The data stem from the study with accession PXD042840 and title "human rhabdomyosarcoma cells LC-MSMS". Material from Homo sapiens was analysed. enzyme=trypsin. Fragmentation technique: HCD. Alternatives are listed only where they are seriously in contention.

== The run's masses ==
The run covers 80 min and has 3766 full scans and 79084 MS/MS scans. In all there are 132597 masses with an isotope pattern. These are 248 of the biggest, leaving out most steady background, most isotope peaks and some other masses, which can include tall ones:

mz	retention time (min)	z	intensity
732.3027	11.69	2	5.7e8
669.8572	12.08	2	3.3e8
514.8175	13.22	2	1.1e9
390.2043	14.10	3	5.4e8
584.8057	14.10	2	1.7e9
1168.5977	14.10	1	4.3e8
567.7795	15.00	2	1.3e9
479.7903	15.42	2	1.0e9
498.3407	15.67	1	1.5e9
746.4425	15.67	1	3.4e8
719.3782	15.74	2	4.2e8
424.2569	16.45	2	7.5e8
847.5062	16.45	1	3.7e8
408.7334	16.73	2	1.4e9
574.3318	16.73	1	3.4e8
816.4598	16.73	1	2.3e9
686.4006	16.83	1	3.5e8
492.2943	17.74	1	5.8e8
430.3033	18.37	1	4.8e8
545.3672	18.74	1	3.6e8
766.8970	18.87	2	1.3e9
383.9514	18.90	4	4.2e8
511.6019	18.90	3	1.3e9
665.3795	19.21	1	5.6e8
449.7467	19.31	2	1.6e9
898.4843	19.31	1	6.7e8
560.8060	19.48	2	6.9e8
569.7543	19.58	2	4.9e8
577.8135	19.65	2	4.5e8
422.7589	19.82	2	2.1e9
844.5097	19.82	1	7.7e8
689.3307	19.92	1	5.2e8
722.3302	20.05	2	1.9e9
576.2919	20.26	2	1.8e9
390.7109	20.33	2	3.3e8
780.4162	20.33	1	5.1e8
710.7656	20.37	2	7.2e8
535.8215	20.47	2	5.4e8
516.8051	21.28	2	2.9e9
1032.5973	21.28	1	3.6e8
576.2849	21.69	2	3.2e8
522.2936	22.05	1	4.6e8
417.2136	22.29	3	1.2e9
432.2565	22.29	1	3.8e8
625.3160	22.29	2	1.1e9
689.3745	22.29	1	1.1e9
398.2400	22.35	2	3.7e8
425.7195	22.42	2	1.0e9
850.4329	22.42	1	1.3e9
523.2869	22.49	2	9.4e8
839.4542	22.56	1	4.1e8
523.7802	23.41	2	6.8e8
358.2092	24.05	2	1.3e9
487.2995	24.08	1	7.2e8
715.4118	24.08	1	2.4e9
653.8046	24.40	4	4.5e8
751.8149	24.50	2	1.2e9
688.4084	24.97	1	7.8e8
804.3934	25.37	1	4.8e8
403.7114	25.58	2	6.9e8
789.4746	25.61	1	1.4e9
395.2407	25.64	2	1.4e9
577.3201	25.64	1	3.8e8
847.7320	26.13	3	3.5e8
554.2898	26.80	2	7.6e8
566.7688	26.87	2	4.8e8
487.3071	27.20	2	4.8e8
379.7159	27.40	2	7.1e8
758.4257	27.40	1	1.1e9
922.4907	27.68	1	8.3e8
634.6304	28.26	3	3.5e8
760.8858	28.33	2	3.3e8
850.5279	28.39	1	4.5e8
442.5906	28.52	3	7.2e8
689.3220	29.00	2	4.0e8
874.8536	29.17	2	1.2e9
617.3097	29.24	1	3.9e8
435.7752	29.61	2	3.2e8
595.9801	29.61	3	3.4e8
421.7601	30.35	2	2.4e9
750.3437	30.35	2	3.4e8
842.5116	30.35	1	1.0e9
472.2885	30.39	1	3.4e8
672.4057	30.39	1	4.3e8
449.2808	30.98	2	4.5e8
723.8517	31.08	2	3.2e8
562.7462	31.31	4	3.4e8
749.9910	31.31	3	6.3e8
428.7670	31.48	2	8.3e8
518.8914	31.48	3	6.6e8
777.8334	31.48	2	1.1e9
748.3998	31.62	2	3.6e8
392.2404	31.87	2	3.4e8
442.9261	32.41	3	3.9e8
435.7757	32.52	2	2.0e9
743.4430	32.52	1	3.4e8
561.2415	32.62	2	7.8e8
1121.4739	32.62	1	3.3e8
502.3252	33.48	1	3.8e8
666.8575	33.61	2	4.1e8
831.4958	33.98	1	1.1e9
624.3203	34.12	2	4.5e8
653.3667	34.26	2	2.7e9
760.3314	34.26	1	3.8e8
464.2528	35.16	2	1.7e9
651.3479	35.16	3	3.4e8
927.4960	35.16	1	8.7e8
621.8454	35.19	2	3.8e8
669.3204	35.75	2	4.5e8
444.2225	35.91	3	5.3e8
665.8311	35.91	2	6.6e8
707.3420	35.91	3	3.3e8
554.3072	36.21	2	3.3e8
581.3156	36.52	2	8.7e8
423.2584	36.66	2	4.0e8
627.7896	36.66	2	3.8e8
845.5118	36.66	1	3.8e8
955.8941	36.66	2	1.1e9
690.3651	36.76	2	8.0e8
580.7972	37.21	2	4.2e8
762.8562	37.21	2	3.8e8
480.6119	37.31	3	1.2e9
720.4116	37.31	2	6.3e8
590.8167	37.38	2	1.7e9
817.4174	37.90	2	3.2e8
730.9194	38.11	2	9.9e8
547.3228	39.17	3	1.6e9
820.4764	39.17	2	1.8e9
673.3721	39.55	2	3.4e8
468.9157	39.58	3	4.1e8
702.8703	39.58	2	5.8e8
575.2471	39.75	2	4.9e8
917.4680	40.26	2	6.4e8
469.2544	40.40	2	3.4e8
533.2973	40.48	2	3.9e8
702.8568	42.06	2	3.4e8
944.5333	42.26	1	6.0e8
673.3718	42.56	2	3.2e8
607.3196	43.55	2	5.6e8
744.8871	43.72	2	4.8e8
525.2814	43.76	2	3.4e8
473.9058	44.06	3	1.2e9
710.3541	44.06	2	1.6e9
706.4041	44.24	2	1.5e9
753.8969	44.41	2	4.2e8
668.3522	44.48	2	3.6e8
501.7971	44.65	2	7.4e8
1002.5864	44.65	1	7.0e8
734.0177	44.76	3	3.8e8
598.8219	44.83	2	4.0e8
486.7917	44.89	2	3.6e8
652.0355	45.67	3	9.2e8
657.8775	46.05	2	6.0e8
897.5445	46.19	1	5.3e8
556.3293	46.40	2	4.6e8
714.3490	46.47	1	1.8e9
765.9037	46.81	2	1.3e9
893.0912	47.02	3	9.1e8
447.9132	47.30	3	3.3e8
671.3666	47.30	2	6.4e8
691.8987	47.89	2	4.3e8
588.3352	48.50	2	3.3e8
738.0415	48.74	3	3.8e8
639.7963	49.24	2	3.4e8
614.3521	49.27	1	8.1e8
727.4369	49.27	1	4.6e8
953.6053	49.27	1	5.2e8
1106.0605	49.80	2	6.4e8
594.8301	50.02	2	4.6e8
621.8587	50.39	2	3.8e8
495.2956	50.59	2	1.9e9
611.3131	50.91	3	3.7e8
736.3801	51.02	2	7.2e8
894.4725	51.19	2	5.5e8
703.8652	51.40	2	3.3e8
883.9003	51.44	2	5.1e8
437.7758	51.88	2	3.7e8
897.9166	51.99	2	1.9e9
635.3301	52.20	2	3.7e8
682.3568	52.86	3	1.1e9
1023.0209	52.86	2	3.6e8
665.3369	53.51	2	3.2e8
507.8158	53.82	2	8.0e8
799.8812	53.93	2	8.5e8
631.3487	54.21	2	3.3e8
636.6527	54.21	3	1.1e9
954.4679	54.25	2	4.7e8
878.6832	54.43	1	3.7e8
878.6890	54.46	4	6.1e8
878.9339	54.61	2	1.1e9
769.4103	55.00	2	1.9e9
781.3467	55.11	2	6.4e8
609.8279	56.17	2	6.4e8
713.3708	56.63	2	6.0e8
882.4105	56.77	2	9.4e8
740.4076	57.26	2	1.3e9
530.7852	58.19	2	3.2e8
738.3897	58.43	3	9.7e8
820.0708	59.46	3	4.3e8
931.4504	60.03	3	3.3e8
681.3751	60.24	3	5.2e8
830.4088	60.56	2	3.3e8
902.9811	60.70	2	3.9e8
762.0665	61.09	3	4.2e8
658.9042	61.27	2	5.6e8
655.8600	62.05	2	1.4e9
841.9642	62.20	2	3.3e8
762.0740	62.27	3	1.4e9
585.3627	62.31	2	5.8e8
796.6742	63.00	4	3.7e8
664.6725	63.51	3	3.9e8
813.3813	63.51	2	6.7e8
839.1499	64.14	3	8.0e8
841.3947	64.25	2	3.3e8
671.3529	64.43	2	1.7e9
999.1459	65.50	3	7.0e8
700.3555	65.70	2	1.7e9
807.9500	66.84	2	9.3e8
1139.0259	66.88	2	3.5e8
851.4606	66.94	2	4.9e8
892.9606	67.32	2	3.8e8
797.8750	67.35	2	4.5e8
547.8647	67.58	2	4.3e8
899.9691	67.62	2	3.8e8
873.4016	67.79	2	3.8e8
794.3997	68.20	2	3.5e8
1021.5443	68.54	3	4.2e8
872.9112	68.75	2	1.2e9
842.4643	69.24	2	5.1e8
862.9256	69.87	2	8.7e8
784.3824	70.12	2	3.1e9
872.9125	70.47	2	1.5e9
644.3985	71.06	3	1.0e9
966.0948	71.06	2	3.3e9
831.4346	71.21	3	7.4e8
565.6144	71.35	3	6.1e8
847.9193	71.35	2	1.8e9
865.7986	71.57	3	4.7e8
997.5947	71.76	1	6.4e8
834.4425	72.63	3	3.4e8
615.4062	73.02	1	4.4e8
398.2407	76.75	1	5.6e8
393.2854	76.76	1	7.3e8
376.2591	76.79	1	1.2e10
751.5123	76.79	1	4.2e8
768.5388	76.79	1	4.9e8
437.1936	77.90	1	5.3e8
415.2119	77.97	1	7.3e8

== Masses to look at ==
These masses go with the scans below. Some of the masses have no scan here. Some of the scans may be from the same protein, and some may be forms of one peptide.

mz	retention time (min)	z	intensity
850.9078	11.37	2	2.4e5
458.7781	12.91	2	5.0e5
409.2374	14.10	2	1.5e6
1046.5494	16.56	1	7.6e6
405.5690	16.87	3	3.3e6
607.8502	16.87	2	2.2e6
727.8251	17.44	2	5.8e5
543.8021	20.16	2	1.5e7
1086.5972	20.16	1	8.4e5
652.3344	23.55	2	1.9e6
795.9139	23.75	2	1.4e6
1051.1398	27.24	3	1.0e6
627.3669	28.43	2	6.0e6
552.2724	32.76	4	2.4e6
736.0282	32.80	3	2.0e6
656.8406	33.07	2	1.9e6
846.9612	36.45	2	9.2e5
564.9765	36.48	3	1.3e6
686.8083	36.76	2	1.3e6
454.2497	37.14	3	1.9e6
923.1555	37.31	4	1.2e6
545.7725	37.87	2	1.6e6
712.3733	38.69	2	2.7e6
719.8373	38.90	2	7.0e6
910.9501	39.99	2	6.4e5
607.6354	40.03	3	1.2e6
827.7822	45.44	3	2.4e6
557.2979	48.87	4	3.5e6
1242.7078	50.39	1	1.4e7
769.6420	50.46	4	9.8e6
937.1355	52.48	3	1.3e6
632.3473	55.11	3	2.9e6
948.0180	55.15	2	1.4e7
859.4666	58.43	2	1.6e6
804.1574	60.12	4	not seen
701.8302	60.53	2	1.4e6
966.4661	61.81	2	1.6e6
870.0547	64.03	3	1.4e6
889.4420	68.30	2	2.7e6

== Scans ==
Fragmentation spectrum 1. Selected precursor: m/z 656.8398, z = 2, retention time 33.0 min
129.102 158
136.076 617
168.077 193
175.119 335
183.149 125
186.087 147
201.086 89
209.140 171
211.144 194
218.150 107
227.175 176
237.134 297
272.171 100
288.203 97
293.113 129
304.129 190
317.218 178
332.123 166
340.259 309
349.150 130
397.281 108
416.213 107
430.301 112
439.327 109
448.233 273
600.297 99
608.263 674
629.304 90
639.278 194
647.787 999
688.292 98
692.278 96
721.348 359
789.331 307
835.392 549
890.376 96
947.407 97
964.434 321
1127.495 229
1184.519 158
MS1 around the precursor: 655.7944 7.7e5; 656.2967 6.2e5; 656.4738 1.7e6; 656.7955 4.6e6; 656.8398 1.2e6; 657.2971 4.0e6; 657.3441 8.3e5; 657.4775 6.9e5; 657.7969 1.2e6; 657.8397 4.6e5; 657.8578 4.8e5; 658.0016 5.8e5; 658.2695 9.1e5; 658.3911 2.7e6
Suggested sequence: LPLVTPHTQC[Trioxidation]R
Confidence: very low, 35%
Not ruled out: anything else - medium, 65%
Assigned peaks: y1 = 175.119, y5 = 692.278, y6 = 789.331, y7 = 890.376, y10++ = 600.297, b2 = 211.144, a2 = 183.149

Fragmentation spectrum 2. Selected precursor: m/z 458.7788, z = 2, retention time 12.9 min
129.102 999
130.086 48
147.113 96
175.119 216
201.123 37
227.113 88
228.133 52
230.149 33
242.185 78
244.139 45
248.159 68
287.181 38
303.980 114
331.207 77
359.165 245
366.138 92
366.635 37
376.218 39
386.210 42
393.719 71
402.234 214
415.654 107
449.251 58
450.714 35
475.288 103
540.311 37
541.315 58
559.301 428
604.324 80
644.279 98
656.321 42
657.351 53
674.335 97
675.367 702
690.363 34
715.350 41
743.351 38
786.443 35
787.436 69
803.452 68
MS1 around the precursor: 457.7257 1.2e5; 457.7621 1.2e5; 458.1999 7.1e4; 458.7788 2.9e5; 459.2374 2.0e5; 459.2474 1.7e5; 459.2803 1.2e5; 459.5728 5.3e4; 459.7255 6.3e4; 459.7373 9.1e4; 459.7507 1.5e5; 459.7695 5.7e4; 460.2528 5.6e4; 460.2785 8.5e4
Suggested sequence: LKAEVQTK
Confidence: high, 99%
Assigned peaks: y1 = 147.113, y2 = 248.159, y3 = 376.218, y4 = 475.288, y5 = 604.324, y6 = 675.367, y7 = 803.452, y7++ = 402.234, b2 = 242.185, y1-H2O = 129.102, y1-NH3 = 130.086, y2-H2O = 230.149, y6-H2O = 657.351, y7-NH3 = 786.443, y7-NH3++ = 393.719
Looks chimeric with: SRDPGMVR (2+), giving y1 = 175.119, b2 = 244.139, b3 = 359.165, y5 = 559.301, b6 = 644.279, b7 = 743.351

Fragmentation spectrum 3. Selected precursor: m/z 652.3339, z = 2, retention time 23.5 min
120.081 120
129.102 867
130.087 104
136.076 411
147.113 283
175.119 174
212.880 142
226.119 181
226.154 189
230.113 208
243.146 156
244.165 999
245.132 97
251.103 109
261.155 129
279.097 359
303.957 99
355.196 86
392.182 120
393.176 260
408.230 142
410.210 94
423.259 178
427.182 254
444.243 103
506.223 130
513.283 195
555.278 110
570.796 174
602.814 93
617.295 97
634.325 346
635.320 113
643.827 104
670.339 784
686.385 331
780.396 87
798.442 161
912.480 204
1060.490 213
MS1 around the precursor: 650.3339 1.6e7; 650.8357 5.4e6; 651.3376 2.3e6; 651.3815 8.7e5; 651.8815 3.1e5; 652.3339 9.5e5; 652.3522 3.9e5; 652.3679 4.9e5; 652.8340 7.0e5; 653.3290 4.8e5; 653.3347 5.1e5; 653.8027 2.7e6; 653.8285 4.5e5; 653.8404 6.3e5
Suggested sequence: YDLNKPEAEPK
Confidence: high, 99%
Assigned peaks: y1 = 147.113, y2 = 244.165, y4 = 444.243, y6 = 670.339, y7 = 798.442, y8 = 912.480, y9++ = 513.283, y10++ = 570.796, b2 = 279.097, b3 = 392.182, b4 = 506.223, b5 = 634.325, b9 = 1060.490, y1-H2O = 129.102, y1-NH3 = 130.087, y2-H2O = 226.154, y3-H2O = 355.196, y5-H2O = 555.278, b5-NH3 = 617.295, a2 = 251.103, parent-NH3++ = 643.827, NK internal = 243.146, PEAE internal = 427.182, imm. Y = 136.076

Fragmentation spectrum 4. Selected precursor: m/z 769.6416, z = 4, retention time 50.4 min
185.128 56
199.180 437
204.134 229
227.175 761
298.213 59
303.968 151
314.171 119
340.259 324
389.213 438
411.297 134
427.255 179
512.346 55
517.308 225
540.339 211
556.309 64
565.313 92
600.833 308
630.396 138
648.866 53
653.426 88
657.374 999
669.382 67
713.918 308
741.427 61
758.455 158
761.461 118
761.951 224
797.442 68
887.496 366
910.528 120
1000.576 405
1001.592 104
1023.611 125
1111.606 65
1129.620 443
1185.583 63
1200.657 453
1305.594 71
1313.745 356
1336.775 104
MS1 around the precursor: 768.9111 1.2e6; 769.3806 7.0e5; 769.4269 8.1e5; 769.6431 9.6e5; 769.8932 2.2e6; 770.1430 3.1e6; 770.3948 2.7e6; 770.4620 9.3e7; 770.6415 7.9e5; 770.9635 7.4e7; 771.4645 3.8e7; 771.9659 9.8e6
Suggested sequence: not identified

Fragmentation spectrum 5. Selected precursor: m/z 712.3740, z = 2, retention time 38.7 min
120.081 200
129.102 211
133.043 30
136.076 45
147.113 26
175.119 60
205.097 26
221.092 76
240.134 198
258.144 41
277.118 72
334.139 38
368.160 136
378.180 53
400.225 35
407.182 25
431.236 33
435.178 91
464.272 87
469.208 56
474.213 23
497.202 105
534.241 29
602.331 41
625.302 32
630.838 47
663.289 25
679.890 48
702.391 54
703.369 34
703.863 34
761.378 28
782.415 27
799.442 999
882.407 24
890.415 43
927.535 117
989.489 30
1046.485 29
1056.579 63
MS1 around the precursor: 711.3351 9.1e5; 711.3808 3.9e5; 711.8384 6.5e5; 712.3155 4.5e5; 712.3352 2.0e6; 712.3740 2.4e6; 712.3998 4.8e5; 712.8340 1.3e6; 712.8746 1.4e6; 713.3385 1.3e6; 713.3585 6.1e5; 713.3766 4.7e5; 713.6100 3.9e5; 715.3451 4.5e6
Suggested sequence: YGFEKPSAIQQR
Confidence: high, 99%
Assigned peaks: y1 = 175.119, y3 = 431.236, y6 = 702.391, y7 = 799.442, y7++ = 400.225, y8 = 927.535, y8++ = 464.272, y9 = 1056.579, y10++ = 602.331, y11++ = 630.838, b2 = 221.092, b3 = 368.160, b4 = 497.202, b5 = 625.302, y7-NH3 = 782.415, a4 = 469.208, parent-H2O++ = 703.369, parent-NH3++ = 703.863, GF internal = 205.097, EK-H2O internal = 240.134, EK internal = 258.144, FE internal = 277.118, GFE internal = 334.139, imm. F = 120.081, imm. Y = 136.076

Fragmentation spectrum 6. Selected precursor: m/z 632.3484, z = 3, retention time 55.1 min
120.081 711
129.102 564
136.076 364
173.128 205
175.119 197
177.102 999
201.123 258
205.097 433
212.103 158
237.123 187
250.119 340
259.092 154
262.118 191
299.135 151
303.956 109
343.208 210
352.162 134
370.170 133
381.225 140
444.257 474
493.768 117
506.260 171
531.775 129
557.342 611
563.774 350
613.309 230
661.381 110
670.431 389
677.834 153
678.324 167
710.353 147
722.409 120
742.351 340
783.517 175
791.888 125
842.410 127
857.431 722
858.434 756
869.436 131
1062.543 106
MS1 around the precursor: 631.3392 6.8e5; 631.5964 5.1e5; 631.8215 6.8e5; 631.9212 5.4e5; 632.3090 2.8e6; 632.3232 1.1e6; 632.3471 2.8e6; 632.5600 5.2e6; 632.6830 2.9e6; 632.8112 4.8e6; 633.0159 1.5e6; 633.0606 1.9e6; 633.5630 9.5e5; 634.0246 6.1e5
Suggested sequence: ASASAPAPASATEILLTPAR
Confidence: fairly high, 90%
Assigned peaks: y1 = 175.119, y3 = 343.208, y4 = 444.257, y5 = 557.342, y6 = 670.431, y7 = 783.517, y13-H2O++ = 661.381, b3-H2O = 212.103, b4-H2O = 299.135, b5-H2O = 370.170
Looks chimeric with: GFGFVTYATVEEVDAAM[Oxidation]NARPHK (4+), giving b2 = 205.097, b3 = 262.118, y3 = 381.225, y6 = 722.409, y7 = 869.436

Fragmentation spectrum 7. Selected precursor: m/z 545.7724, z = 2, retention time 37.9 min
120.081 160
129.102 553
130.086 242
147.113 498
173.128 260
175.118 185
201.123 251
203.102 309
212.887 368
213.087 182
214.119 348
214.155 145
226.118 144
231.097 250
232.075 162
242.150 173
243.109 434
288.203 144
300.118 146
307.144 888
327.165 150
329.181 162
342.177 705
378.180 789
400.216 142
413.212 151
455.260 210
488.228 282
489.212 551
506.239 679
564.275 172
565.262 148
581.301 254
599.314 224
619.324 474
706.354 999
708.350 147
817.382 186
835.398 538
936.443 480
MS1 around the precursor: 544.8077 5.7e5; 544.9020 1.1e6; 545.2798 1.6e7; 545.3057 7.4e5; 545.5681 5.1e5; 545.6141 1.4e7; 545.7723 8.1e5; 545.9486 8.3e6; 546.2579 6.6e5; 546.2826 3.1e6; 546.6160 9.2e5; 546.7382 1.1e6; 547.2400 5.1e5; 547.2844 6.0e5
Suggested sequence: no confident match
Part of the spectrum fits: VNQIGSVTESIQAC[Carbamidomethyl]K (3+), giving y1 = 147.113, b2 = 214.119, y2 = 307.144, b3 = 342.177, y3 = 378.180, b4 = 455.260, y4 = 506.239, b6 = 599.314, y5 = 619.324, y6 = 706.354, y7 = 835.398, y8 = 936.443

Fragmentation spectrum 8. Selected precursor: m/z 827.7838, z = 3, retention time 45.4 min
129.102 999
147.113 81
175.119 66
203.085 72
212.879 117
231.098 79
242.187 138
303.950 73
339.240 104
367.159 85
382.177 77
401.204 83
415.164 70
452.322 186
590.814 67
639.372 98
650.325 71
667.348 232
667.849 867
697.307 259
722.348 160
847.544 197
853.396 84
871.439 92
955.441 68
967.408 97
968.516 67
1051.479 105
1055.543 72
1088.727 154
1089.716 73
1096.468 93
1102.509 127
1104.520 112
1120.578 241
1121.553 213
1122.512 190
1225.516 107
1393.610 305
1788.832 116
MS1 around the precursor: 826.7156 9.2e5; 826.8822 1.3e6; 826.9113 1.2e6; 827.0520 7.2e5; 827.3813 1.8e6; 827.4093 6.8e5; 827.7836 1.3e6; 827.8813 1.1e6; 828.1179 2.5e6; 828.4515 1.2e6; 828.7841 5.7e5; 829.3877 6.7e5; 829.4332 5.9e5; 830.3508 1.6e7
Suggested sequence: IKPLKLPQGLPAEENMSNTC[Carbamidomethyl]LK
Confidence: fairly high, 90%
Assigned peaks: y1 = 147.113, y6 = 722.348, y7 = 853.396, y9 = 1096.468, y10 = 1225.516, y12 = 1393.610, y12++ = 697.307, y16 = 1788.832, y20++ = 1120.578, b2 = 242.187, b3 = 339.240, b4 = 452.322, b10 = 1088.727, y1-H2O = 129.102

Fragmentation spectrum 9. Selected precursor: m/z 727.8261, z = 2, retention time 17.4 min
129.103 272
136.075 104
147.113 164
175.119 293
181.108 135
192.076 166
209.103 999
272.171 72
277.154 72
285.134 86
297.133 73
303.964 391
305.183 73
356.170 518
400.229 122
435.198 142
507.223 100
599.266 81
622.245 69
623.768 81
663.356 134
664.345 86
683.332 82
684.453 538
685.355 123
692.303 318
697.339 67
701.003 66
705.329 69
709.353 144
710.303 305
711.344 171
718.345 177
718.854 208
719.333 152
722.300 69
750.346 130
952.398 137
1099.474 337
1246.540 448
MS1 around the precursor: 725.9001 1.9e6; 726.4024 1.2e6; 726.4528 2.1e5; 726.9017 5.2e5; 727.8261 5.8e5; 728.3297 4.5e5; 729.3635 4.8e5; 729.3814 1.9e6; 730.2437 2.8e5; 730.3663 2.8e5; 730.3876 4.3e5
Suggested sequence: AHFFSDKDEC[Carbamidomethyl]AK
Confidence: high, 99%
Assigned peaks: y1 = 147.113, y4 = 507.223, y5 = 622.245, y6 = 750.346, y8 = 952.398, y9 = 1099.474, y10 = 1246.540, y10++ = 623.768, y11++ = 692.303, b2 = 209.103, b3 = 356.170, y1-H2O = 129.103, a2 = 181.108, HF internal = 285.134

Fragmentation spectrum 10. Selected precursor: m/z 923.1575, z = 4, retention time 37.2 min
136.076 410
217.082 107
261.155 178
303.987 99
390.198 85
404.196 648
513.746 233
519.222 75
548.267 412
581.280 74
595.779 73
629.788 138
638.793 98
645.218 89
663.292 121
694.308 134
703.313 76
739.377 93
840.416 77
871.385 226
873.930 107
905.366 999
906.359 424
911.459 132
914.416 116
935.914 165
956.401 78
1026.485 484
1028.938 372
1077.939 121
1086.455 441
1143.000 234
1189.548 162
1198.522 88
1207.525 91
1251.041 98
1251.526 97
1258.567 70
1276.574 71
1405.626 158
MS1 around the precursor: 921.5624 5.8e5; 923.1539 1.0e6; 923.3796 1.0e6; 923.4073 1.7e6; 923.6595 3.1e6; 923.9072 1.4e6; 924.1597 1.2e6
Suggested sequence: LGERPDATADYSELDGEEGTEQQLEHYHDPC[Carbamidomethyl]K
Confidence: fairly high, 90%
Assigned peaks: y3 = 404.196, y4 = 519.222, y7 = 956.401, y9 = 1198.522, y14++ = 871.385, y15++ = 935.914, y17++ = 1028.938, y18++ = 1086.455, y19++ = 1143.000, y20++ = 1207.525, y21++ = 1251.041, b7 = 739.377, b8 = 840.416, b9 = 911.459, b10 = 1026.485, b10++ = 513.746, b11 = 1189.548, b12 = 1276.574, b12++ = 638.793, b13 = 1405.626, b13++ = 703.313, y18-NH3++ = 1077.939, b12-H2O = 1258.567, b12-H2O++ = 629.788, b13-H2O++ = 694.308, SE internal = 217.082, imm. Y = 136.076

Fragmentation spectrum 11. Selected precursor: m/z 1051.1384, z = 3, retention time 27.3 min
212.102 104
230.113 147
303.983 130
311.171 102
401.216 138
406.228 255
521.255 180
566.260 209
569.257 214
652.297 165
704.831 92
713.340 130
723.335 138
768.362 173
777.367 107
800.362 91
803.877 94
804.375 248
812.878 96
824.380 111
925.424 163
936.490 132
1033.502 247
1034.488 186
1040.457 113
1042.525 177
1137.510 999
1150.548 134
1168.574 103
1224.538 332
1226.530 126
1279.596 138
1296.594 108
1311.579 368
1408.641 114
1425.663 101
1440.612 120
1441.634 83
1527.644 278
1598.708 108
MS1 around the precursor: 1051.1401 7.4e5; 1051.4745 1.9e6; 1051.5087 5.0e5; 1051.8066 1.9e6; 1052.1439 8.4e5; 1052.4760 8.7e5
Suggested sequence: QTVGATGHSTGGLEEQASESSPDTTAMDTGTK
Confidence: high, 99%
Assigned peaks: y4 = 406.228, y5 = 521.255, y6 = 652.297, y7 = 723.335, y8 = 824.380, y9 = 925.424, y10 = 1040.457, y11 = 1137.510, y11++ = 569.257, y12 = 1224.538, y13 = 1311.579, y14 = 1440.612, y15 = 1527.644, b2 = 230.113, b15 = 1425.663, b15++ = 713.340, b16++ = 777.367, b17++ = 812.878, b2-H2O = 212.102, b3-H2O = 311.171, b13-NH3 = 1150.548, b14-NH3 = 1279.596, b15-NH3 = 1408.641, b16-H2O++ = 768.362, b17-H2O++ = 803.877, b17-NH3++ = 804.375

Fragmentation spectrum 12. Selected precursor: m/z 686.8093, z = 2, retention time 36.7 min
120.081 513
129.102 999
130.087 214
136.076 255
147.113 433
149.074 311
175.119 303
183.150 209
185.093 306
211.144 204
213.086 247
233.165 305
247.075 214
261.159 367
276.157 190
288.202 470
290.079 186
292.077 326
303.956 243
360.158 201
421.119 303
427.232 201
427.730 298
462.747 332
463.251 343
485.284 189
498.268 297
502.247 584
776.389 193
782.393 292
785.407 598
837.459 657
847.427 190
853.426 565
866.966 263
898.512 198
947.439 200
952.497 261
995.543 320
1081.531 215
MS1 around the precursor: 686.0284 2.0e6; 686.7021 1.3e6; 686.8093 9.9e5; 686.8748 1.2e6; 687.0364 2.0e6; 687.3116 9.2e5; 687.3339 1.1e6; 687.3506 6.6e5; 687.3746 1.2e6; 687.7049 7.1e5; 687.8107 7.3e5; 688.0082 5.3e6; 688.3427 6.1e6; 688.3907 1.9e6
Suggested sequence: MC[Carbamidomethyl]EVAC[Carbamidomethyl]GGFITK
Confidence: fairly high, 90%
Assigned peaks: y1 = 147.113, y7 = 782.393, y8 = 853.426, y9 = 952.497, y10 = 1081.531, b2 = 292.077, b3 = 421.119, y1-H2O = 129.102, y1-NH3 = 130.087, imm. F = 120.081

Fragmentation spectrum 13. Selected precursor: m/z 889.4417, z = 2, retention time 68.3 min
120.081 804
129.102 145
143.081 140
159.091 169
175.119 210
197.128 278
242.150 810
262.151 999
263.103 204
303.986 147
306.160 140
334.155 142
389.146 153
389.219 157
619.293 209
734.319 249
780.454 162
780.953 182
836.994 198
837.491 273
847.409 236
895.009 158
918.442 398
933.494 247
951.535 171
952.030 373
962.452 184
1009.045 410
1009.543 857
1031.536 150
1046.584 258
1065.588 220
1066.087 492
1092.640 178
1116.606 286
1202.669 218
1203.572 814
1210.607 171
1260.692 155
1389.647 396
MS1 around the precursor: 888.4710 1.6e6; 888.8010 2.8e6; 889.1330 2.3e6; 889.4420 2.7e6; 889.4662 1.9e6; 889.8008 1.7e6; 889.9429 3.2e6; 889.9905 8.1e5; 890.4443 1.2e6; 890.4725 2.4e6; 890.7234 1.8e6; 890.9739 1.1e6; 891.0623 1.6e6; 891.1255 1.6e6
Suggested sequence: AAVFWGDIALDEDDLK
Confidence: high, 99%
Assigned peaks: y5 = 619.293, y6 = 734.319, y7 = 847.409, y8 = 918.442, y11 = 1203.572, y12 = 1389.647, b2 = 143.081, b3 = 242.150, b4 = 389.219, y1-H2O = 129.102, imm. F = 120.081, imm. W = 159.091

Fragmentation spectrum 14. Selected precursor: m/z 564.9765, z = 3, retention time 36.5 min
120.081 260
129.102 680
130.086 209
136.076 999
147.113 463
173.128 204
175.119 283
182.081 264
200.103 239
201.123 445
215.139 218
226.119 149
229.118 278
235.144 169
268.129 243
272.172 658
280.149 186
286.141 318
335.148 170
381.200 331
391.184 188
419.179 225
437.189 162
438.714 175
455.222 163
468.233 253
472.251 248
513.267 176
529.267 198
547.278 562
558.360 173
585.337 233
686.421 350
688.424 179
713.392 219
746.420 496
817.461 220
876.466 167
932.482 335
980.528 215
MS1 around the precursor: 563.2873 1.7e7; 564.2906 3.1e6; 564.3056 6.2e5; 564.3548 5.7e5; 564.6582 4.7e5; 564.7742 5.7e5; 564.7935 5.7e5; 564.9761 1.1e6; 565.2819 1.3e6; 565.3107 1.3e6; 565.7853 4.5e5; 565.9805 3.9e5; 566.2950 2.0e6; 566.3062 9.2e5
Suggested sequence: KTNQLQYMQNVVVK
Confidence: high, 99%
Assigned peaks: y1 = 147.113, y3++ = 173.128, y5 = 558.360, y6 = 686.421, y7 = 817.461, y8 = 980.528, b4 = 472.251, b5 = 585.337, b6 = 713.392, b7 = 876.466, y1-H2O = 129.102, y1-NH3 = 130.086, b4-NH3 = 455.222, imm. Y = 136.076

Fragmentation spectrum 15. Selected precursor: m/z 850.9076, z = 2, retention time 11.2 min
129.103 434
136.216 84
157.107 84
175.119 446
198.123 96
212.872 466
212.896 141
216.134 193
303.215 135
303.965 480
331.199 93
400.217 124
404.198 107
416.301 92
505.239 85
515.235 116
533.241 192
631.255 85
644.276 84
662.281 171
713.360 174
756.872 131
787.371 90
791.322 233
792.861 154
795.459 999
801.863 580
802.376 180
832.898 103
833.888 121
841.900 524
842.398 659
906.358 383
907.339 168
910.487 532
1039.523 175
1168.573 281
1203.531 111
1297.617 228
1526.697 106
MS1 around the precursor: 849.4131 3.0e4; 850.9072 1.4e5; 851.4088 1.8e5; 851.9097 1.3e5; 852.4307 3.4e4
Suggested sequence: MGSKEEEN[Deamidated]GQGHLKR
Confidence: high, 99%
Assigned peaks: y1 = 175.119, y2 = 303.215, y3 = 416.301, y7 = 795.459, y8 = 910.487, y9 = 1039.523, y10 = 1168.573, y11 = 1297.617, y12++ = 713.360, y13++ = 756.872, b4 = 404.198, b5 = 533.241, b6 = 662.281, b7 = 791.322, b8 = 906.358, b14 = 1526.697, y1-H2O = 157.107, b5-H2O = 515.235, b6-H2O = 644.276, parent-H2O++ = 841.900, parent-NH3++ = 842.398, SK-H2O internal = 198.123, SK internal = 216.134

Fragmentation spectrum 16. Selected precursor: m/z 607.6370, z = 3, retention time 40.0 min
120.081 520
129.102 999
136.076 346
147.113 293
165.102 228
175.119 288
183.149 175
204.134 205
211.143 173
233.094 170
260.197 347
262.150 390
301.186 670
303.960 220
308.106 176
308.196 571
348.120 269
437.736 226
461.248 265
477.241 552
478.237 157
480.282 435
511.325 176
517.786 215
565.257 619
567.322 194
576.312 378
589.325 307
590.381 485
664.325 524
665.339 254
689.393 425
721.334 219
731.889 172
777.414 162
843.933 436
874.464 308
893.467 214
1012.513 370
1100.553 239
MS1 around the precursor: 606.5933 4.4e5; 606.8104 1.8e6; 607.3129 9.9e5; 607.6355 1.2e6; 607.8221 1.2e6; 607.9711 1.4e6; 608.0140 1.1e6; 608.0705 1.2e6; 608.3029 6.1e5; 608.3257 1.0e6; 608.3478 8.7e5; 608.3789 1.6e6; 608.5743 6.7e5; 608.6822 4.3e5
Suggested sequence: FC[Carbamidomethyl]GDKIPEPLVSTDSR
Confidence: high, 99%
Assigned peaks: y1 = 175.119, y2 = 262.150, y5 = 565.257, y6 = 664.325, y7 = 777.414, y8 = 874.464, y8++ = 437.736, y10 = 1100.553, b2 = 308.106, b6 = 721.334, imm. F = 120.081

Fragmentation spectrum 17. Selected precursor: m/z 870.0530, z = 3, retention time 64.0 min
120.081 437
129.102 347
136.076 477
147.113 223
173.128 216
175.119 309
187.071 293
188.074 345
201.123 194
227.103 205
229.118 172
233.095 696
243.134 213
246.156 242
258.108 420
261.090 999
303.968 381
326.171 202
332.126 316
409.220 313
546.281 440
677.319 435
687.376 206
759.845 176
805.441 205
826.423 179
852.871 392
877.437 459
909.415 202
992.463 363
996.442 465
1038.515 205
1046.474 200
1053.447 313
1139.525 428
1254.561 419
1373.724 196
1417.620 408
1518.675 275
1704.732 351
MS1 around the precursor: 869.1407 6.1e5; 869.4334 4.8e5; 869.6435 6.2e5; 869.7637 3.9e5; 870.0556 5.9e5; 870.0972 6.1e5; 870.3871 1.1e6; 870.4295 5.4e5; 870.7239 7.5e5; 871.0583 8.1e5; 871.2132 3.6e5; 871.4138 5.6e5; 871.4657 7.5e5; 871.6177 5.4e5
Suggested sequence: MEAGEVSSLGETYDFDSIMHYAR
Confidence: high, 99%
Assigned peaks: y1 = 175.119, y2 = 246.156, y3 = 409.220, y4 = 546.281, y5 = 677.319, y7 = 877.437, y8 = 992.463, y9 = 1139.525, y10 = 1254.561, y11 = 1417.620, y12 = 1518.675, y12++ = 759.845, y14 = 1704.732, y14++ = 852.871, y15++ = 909.415, y17++ = 996.442, b2 = 261.090, b3 = 332.126, a2 = 233.095, SL-CO internal = 173.128, GE internal = 187.071, SL internal = 201.123, EV internal = 229.118, EAG internal = 258.108, imm. F = 120.081, imm. Y = 136.076

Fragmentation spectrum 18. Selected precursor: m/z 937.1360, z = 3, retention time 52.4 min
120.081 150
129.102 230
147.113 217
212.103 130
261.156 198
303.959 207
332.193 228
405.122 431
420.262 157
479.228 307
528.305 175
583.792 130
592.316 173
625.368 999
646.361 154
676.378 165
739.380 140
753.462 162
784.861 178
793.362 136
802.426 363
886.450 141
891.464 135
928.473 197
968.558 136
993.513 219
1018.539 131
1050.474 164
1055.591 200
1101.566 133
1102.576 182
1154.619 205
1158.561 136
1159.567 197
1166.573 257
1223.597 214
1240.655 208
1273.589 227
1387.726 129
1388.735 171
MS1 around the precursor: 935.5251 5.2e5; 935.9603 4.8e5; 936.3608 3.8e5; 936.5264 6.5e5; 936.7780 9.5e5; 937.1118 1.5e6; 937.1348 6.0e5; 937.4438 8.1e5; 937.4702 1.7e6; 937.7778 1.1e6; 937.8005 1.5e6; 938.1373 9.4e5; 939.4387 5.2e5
Suggested sequence: C[Pyro-carbamidomethyl]FNPPPKPEPFQFGQSSQKPPVAGGK
Confidence: medium, 70%
Not ruled out: anything else - very low, 30%
Assigned peaks: y1 = 147.113, y3 = 261.156, y4 = 332.193, y6 = 528.305, y7 = 625.368, y8 = 753.462, y10 = 968.558, y11 = 1055.591, y12++ = 592.316, y13 = 1240.655, y14 = 1387.726, y19++ = 993.513, y22++ = 1154.619, y23+++ = 802.426, b3 = 405.122, b9 = 1050.474, y1-H2O = 129.102, NP internal = 212.103, PPPK internal = 420.262, imm. F = 120.081, y14 13C = 1388.735

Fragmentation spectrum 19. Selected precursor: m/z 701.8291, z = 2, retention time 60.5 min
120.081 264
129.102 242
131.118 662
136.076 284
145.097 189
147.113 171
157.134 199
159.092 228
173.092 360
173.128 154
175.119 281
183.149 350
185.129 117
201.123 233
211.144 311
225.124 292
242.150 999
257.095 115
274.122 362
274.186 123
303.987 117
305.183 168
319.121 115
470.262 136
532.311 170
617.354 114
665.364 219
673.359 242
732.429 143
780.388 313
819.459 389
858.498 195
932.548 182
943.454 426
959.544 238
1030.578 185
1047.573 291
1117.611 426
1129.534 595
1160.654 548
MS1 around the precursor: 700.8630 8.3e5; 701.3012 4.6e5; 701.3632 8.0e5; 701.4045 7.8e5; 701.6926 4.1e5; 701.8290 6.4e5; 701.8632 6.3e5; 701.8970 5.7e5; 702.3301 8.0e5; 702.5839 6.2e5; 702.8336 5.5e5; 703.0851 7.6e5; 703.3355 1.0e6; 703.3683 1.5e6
Suggested sequence: LC[Carbamidomethyl]WYDYVEVR
Confidence: high, 99%
Assigned peaks: y1 = 175.119, y2 = 274.186, y5 = 665.364, y6 = 780.388, y7 = 943.454, y8 = 1129.534, b2 = 274.122, imm. Y = 136.076, imm. W = 159.092

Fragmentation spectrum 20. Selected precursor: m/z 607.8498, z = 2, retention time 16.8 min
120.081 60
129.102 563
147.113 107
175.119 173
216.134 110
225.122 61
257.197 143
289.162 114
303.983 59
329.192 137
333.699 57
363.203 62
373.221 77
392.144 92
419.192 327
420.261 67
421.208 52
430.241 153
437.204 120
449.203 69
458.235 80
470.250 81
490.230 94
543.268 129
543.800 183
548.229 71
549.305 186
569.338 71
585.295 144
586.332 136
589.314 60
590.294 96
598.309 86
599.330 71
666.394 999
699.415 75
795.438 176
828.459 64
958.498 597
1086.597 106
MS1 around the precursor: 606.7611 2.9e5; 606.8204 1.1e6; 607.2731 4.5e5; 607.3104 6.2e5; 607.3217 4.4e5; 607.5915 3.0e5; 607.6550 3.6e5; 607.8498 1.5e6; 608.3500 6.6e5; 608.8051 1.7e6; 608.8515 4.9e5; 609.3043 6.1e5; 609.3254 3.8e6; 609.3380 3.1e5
Suggested sequence: KKYEPPVPTR
Confidence: high, 99%
Assigned peaks: y1 = 175.119, y3 = 373.221, y5 = 569.338, y6 = 666.394, y6++ = 333.699, y7 = 795.438, y8 = 958.498, y9 = 1086.597, y9++ = 543.800, b2 = 257.197, b3 = 420.261, b4 = 549.305, b6-H2O++ = 363.203, parent-NH3++ = 599.330, KYE internal = 421.208

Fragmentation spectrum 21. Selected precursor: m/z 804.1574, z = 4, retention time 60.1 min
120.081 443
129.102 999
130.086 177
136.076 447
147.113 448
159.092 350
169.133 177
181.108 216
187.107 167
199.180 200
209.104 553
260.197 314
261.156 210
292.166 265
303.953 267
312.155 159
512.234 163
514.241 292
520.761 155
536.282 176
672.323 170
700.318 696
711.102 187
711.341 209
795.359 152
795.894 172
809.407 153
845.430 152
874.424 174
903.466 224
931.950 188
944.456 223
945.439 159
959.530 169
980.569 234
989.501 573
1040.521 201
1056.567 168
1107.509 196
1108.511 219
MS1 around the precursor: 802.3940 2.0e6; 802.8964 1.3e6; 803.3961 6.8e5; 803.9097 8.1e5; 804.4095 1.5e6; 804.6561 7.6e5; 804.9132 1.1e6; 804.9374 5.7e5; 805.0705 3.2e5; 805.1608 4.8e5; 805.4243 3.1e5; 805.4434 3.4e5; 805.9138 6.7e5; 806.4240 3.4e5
Suggested sequence: HAAYAWPFYKPVDAEALELHDYHDIIK selected as M+1
Confidence: fairly high, 90%
Assigned peaks: y1 = 147.113, y2 = 260.197, y7 = 903.466, y8 = 1040.521, y8++ = 520.761, y17++ = 989.501, b2 = 209.104, b5 = 514.241, b6 = 700.318, b8 = 944.456, b9 = 1107.509, b14++ = 809.407, y1-H2O = 129.102, y1-NH3 = 130.086, a2 = 181.108, a6 = 672.323, YK internal = 292.166, PVD internal = 312.155, PVDAE internal = 512.234, imm. F = 120.081, imm. Y = 136.076, imm. W = 159.092, b9 13C = 1108.511

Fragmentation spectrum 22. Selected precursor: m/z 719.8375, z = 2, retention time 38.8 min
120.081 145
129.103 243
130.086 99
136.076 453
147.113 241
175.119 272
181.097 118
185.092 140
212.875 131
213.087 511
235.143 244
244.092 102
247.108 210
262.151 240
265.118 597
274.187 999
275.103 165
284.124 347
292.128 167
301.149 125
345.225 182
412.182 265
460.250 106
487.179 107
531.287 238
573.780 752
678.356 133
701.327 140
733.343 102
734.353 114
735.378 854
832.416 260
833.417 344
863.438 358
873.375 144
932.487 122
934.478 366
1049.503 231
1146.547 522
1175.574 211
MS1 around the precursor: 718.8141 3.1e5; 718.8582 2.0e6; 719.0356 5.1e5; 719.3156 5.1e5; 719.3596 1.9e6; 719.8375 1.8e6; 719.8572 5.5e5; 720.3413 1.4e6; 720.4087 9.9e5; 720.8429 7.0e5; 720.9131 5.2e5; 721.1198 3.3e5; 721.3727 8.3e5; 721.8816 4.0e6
Suggested sequence: EYPDAQGFAADVR
Confidence: high, 99%
Assigned peaks: y1 = 175.119, y2 = 274.187, y4 = 460.250, y5 = 531.287, y6 = 678.356, y7 = 735.378, y8 = 863.438, y9 = 934.478, y10 = 1049.503, y11 = 1146.547, y11++ = 573.780, b2-H2O = 275.103, b4-H2O = 487.179, a2 = 265.118, PD-CO internal = 185.092, PD internal = 213.087, PDA internal = 284.124, PDAQ internal = 412.182, imm. F = 120.081, imm. Y = 136.076

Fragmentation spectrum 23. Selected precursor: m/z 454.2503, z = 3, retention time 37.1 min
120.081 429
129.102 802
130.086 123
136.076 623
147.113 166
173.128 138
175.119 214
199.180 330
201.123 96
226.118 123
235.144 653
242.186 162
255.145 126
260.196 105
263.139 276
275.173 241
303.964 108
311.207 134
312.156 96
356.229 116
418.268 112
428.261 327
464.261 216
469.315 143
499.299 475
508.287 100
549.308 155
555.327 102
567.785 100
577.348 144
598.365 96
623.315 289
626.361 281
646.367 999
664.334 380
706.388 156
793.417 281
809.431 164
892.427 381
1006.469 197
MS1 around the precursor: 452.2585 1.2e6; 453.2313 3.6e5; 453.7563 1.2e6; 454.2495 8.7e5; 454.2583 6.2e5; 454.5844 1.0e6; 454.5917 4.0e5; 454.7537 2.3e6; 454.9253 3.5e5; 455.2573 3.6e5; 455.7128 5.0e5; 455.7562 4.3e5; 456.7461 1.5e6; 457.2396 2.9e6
Suggested sequence: IIKNPMDMGTIK
Confidence: high, 99%
Assigned peaks: y1 = 147.113, y2 = 260.196, y4 = 418.268, y5 = 549.308, y6 = 664.334, y8 = 892.427, y9 = 1006.469, y10++ = 567.785, b4 = 469.315, y1-H2O = 129.102, y1-NH3 = 130.086, y2-H2O = 242.186, y4-NH3++ = 201.123, b5-NH3++ = 275.173, a2 = 199.180, IKN internal = 356.229

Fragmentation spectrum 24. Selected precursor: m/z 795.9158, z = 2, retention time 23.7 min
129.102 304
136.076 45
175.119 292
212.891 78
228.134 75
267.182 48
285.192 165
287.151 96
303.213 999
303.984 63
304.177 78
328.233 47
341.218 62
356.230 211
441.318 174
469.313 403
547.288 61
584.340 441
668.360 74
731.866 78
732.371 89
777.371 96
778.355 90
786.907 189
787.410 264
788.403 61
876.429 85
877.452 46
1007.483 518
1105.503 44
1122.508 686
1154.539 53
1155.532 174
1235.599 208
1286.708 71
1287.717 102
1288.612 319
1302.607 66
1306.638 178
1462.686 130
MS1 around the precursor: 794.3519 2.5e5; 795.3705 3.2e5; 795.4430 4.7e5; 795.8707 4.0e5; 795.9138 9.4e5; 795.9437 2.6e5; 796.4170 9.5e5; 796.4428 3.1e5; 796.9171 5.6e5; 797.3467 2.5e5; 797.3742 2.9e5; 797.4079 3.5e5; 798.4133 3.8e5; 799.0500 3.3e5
Suggested sequence: KGVAIN[Deamidated]MVTEEDKR
Confidence: high, 99%
Assigned peaks: y1 = 175.119, y2 = 303.213, y4 = 547.288, y6 = 777.371, y8 = 1007.483, y9 = 1122.508, y10 = 1235.599, y11 = 1306.638, y13++ = 731.866, b3 = 285.192, b4 = 356.230, b5 = 469.313, b6 = 584.340, b12 = 1288.612, b3-H2O = 267.182, a4 = 328.233, a5 = 441.318, parent-H2O++ = 786.907, GVA internal = 228.134, GVAI internal = 341.218, y13++ 13C = 732.371, parent-H2O++ 13C = 787.410

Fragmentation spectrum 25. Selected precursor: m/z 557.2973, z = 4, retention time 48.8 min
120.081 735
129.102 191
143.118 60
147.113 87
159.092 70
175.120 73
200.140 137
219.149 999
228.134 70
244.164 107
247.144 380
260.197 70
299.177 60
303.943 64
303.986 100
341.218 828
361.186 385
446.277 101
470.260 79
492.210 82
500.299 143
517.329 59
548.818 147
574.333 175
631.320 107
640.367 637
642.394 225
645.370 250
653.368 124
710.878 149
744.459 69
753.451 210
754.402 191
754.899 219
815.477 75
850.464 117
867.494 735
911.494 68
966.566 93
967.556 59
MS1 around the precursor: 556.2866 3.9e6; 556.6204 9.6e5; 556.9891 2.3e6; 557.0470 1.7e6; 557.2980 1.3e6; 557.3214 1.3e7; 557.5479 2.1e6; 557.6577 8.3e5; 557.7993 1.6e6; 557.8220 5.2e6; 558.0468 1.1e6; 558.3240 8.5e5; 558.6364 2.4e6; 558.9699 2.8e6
Suggested sequence: QTAALLHGTIILDC[Carbamidomethyl]VNMDLK
Confidence: low, 60%
Not ruled out: anything else - low, 40%
Assigned peaks: y1 = 147.113, y2 = 260.197, b14++ = 754.402, y1-H2O = 129.102, b14++ 13C = 754.899
Looks chimeric with: FVNLGIEPPK (2+), giving y2 = 244.164, b2 = 247.144, y3 = 341.218, b3 = 361.186, y4 = 470.260, y6 = 640.367, y7 = 753.451, y8 = 867.494, y9 = 966.566

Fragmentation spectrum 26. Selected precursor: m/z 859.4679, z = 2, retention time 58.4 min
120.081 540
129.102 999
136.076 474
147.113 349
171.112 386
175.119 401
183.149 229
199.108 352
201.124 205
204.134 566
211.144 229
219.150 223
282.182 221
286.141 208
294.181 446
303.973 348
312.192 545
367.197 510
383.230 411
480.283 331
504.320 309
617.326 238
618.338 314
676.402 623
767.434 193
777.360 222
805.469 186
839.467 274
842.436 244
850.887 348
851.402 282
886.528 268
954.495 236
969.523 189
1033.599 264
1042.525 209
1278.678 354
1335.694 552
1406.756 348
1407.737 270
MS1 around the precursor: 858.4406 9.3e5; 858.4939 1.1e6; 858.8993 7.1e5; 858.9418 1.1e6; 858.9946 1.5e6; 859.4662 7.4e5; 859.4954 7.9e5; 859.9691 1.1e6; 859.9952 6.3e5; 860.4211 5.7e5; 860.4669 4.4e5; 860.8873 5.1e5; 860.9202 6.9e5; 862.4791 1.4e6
Suggested sequence: TPLAGPNIDYPVLYGK
Confidence: high, 99%
Assigned peaks: y1 = 147.113, y2 = 204.134, y3 = 367.197, y4 = 480.283, y6 = 676.402, y7 = 839.467, y8 = 954.495, y11 = 1278.678, y12 = 1335.694, b2 = 199.108, b3 = 312.192, b4 = 383.230, b10 = 1042.525, y1-H2O = 129.102, b3-H2O = 294.181, a2 = 171.112, PL-CO internal = 183.149, PL internal = 211.144, PLA internal = 282.182, imm. Y = 136.076

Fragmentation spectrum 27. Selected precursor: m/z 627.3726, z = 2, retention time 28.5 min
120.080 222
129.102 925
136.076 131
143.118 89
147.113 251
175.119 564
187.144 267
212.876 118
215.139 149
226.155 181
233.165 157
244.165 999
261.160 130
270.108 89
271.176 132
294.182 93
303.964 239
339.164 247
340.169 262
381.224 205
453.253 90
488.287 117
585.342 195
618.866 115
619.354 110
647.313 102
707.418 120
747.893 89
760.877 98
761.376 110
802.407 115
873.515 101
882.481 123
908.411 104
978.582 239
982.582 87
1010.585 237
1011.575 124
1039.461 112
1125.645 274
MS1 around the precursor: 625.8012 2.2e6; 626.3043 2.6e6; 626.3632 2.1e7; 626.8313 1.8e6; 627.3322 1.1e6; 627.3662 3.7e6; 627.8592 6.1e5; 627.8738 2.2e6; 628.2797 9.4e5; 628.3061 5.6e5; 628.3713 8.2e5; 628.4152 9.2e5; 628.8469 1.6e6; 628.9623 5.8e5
Suggested sequence: KFGTINIVHPK
Confidence: high, 99%
Assigned peaks: y1 = 147.113, y2 = 244.165, y3 = 381.224, y6 = 707.418, y9 = 978.582, y10 = 1125.645, b8 = 873.515, b9 = 1010.585, y1-H2O = 129.102, y2-H2O = 226.155, a9 = 982.582, parent-NH3++ = 618.866, imm. F = 120.080

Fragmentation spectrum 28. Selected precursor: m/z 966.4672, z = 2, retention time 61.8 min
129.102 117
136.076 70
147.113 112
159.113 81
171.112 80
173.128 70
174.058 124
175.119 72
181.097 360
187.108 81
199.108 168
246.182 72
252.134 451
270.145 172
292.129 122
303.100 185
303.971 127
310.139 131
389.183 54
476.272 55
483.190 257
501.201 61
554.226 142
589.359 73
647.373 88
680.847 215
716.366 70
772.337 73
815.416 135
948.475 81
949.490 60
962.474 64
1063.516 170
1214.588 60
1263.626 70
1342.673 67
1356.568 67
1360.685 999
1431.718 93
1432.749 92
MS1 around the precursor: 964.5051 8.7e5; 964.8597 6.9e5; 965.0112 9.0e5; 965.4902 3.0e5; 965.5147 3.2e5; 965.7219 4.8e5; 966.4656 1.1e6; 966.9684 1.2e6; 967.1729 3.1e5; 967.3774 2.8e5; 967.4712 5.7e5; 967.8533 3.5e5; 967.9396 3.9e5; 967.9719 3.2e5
Suggested sequence: [Acetyl]-MEPTAPSLTEEDLTEVK
Confidence: high, 99%
Assigned peaks: y1 = 147.113, y2 = 246.182, y4 = 476.272, y5 = 589.359, y8 = 962.474, y9 = 1063.516, y11 = 1263.626, y12 = 1360.685, y12++ = 680.847, y13 = 1431.718, y13++ = 716.366, y15++ = 815.416, b1 = 174.058, b2 = 303.100, b4 = 501.201, y1-H2O = 129.102, y12-H2O = 1342.673, b4-H2O = 483.190, b5-H2O = 554.226, PT-CO internal = 171.112, PT-H2O internal = 181.097, PT internal = 199.108, PTA-H2O internal = 252.134, PTA internal = 270.145

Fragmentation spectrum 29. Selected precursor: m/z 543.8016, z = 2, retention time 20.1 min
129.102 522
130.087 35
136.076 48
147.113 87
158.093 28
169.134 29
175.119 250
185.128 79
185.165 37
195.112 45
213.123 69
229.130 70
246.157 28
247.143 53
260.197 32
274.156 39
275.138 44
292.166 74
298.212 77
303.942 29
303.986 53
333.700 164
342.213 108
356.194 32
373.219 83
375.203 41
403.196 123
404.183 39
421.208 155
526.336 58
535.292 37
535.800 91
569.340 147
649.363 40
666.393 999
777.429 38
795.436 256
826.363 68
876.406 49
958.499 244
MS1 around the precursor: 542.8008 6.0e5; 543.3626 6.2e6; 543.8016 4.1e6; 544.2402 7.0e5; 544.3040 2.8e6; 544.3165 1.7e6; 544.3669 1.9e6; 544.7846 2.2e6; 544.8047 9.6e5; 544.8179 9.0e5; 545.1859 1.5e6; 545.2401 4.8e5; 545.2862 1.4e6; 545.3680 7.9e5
Compared with scan 20, the neutral mass is about 128.10 Da lighter. Recurring here: that scan's y1, y3, y5, y6, y6++, y7 and y8. Shifted by that mass: scan 20's b3 to 292.166 (b2 here), b4 to 421.208 (b3 here).
Suggested sequence: KYEPPVPTR
Confidence: high, 99%
Assigned peaks: y1 = 175.119, y3 = 373.219, y5 = 569.340, y6 = 666.393, y6++ = 333.700, y7 = 795.436, y8 = 958.499, b2 = 292.166, b3 = 421.208, y1-NH3 = 158.093, y3-NH3 = 356.194, y6-NH3 = 649.363, y7-H2O = 777.429, b2-H2O = 274.156, b2-NH3 = 275.138, b3-H2O = 403.196, b3-NH3 = 404.183, parent-NH3++ = 535.292, PP internal = 195.112, imm. Y = 136.076

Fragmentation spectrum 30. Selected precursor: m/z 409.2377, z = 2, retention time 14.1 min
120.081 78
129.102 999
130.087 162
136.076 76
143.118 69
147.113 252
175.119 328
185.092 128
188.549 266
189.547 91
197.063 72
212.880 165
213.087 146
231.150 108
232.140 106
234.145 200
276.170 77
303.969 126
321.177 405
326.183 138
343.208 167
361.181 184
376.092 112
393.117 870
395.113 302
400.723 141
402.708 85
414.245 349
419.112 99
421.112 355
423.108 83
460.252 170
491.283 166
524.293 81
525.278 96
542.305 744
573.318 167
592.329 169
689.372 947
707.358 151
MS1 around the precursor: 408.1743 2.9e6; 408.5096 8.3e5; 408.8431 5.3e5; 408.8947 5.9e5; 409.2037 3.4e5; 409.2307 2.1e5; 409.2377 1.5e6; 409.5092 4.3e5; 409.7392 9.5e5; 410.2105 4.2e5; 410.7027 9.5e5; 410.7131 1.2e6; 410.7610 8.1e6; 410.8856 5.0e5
Suggested sequence: KFQAPAR
Confidence: high, 99%
Assigned peaks: y1 = 175.119, y3 = 343.208, y4 = 414.245, y5 = 542.305, y6 = 689.372, b2 = 276.170, y3-NH3 = 326.183, y5-NH3 = 525.278, parent-NH3++ = 400.723, imm. F = 120.081

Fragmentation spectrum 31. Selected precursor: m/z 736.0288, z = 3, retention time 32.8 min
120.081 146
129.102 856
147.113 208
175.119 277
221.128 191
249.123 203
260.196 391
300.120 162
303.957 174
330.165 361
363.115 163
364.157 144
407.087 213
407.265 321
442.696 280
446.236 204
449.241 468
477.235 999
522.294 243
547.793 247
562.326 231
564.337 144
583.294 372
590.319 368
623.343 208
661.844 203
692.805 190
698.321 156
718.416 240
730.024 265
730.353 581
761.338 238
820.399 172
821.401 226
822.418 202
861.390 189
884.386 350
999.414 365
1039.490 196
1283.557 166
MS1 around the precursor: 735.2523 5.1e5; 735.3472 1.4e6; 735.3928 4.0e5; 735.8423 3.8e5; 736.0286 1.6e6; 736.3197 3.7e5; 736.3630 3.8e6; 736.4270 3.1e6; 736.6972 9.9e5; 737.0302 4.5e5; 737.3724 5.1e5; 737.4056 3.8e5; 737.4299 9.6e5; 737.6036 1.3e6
Suggested sequence: KGWLSLHTGNLDGEDHAAER
Confidence: high, 99%
Assigned peaks: y1 = 175.119, y4 = 446.236, y5 = 583.294, y6 = 698.321, y8 = 884.386, y8++ = 442.696, y9 = 999.414, y12 = 1283.557, y13++ = 692.805, y14++ = 761.338, y16++ = 861.390, y19++ = 1039.490, b10++ = 547.793, b12++ = 661.844, parent-H2O+++ = 730.024, parent-NH3+++ = 730.353

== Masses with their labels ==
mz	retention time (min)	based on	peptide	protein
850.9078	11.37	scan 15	MGSKEEEN[Deamidated]GQGHLKR	PHAX
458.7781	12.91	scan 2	LKAEVQTK	TLL2
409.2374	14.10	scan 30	KFQAPAR	LIMA1
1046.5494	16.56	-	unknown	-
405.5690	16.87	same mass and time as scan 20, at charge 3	KKYEPPVPTR	PSMC1
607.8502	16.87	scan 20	KKYEPPVPTR	PSMC1
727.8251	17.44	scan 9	AHFFSDKDEC[Carbamidomethyl]AK	TLL2
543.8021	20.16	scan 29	KYEPPVPTR	PSMC1
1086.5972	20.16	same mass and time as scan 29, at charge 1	KYEPPVPTR	PSMC1
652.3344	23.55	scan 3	YDLNKPEAEPK	STRAP
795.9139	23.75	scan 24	KGVAIN[Deamidated]MVTEEDKR	EIF4A1
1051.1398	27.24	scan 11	QTVGATGHSTGGLEEQASESSPDTTAMDTGTK	TLL2
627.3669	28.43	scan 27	KFGTINIVHPK	PSAT1
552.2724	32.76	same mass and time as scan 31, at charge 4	KGWLSLHTGNLDGEDHAAER	MRPS24
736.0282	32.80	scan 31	KGWLSLHTGNLDGEDHAAER	MRPS24
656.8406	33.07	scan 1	LPLVTPHTQC[Trioxidation]R (only a guess)	PSMC1, if the peptide is right
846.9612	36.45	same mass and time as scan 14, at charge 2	KTNQLQYMQNVVVK	BRD3
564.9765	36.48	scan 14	KTNQLQYMQNVVVK	BRD3
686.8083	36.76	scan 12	MC[Carbamidomethyl]EVAC[Carbamidomethyl]GGFITK	TLL2
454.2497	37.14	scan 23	IIKNPMDMGTIK	BRD3
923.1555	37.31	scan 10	LGERPDATADYSELDGEEGTEQQLEHYHDPC[Carbamidomethyl]K	TLL2
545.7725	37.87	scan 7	unknown	-
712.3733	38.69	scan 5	YGFEKPSAIQQR	EIF4A1 (or a close relative)
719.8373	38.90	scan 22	EYPDAQGFAADVR	BRD3
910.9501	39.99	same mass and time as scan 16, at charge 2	FC[Carbamidomethyl]GDKIPEPLVSTDSR	TLL2
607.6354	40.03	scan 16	FC[Carbamidomethyl]GDKIPEPLVSTDSR	TLL2
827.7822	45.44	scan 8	IKPLKLPQGLPAEENMSNTC[Carbamidomethyl]LK	MRPL30
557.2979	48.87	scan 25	QTAALLHGTIILDC[Carbamidomethyl]VNMDLK (uncertain)	PRUNE1, if the peptide is right
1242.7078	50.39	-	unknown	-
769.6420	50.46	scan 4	unknown	-
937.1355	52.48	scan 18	C[Pyro-carbamidomethyl]FNPPPKPEPFQFGQSSQKPPVAGGK (uncertain)	PHAX, if the peptide is right
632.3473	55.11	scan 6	ASASAPAPASATEILLTPAR	ITM2C
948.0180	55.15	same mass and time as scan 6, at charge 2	ASASAPAPASATEILLTPAR	ITM2C
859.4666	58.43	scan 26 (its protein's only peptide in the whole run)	TPLAGPNIDYPVLYGK	PIAS4 (rests on one peptide)
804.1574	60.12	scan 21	HAAYAWPFYKPVDAEALELHDYHDIIK selected as M+1	BRD3
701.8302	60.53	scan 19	LC[Carbamidomethyl]WYDYVEVR	TLL2 (or a close relative)
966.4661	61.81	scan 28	[Acetyl]-MEPTAPSLTEEDLTEVK	BCL10
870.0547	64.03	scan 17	MEAGEVSSLGETYDFDSIMHYAR	TLL2
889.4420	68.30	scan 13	AAVFWGDIALDEDDLK	TLL2

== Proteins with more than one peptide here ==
- Scans 2, 9, 10, 11, 12, 13, 16, 17 and 19: 9 peptides of Tolloid-like protein 2 (TLL2, Q9Y6L7). These scans cover residues 26-73, 86-117, 281-303, 403-412, 425-440, 615-626, 727-738 and 893-900 of its 1015 residues. 1 of the peptides could also come from a close relative.
- Scans 5 and 24: 2 peptides of Eukaryotic initiation factor 4A-I (EIF4A1, P60842). These scans cover residues 50-61 and 369-382 of its 406 residues. 1 of the peptides could also come from a close relative.
- Scans 14, 21, 22 and 23: 4 peptides of Bromodomain-containing protein 3 (BRD3, Q15059). These scans cover residues 35-48, 76-87, 327-353 and 369-381 of its 726 residues.
- Scans 20 and 29: 2 peptides of 26S proteasome regulatory subunit 4 (PSMC1, P62191). These scans cover residues 23-32 of its 440 residues. Scan 1 may belong here too.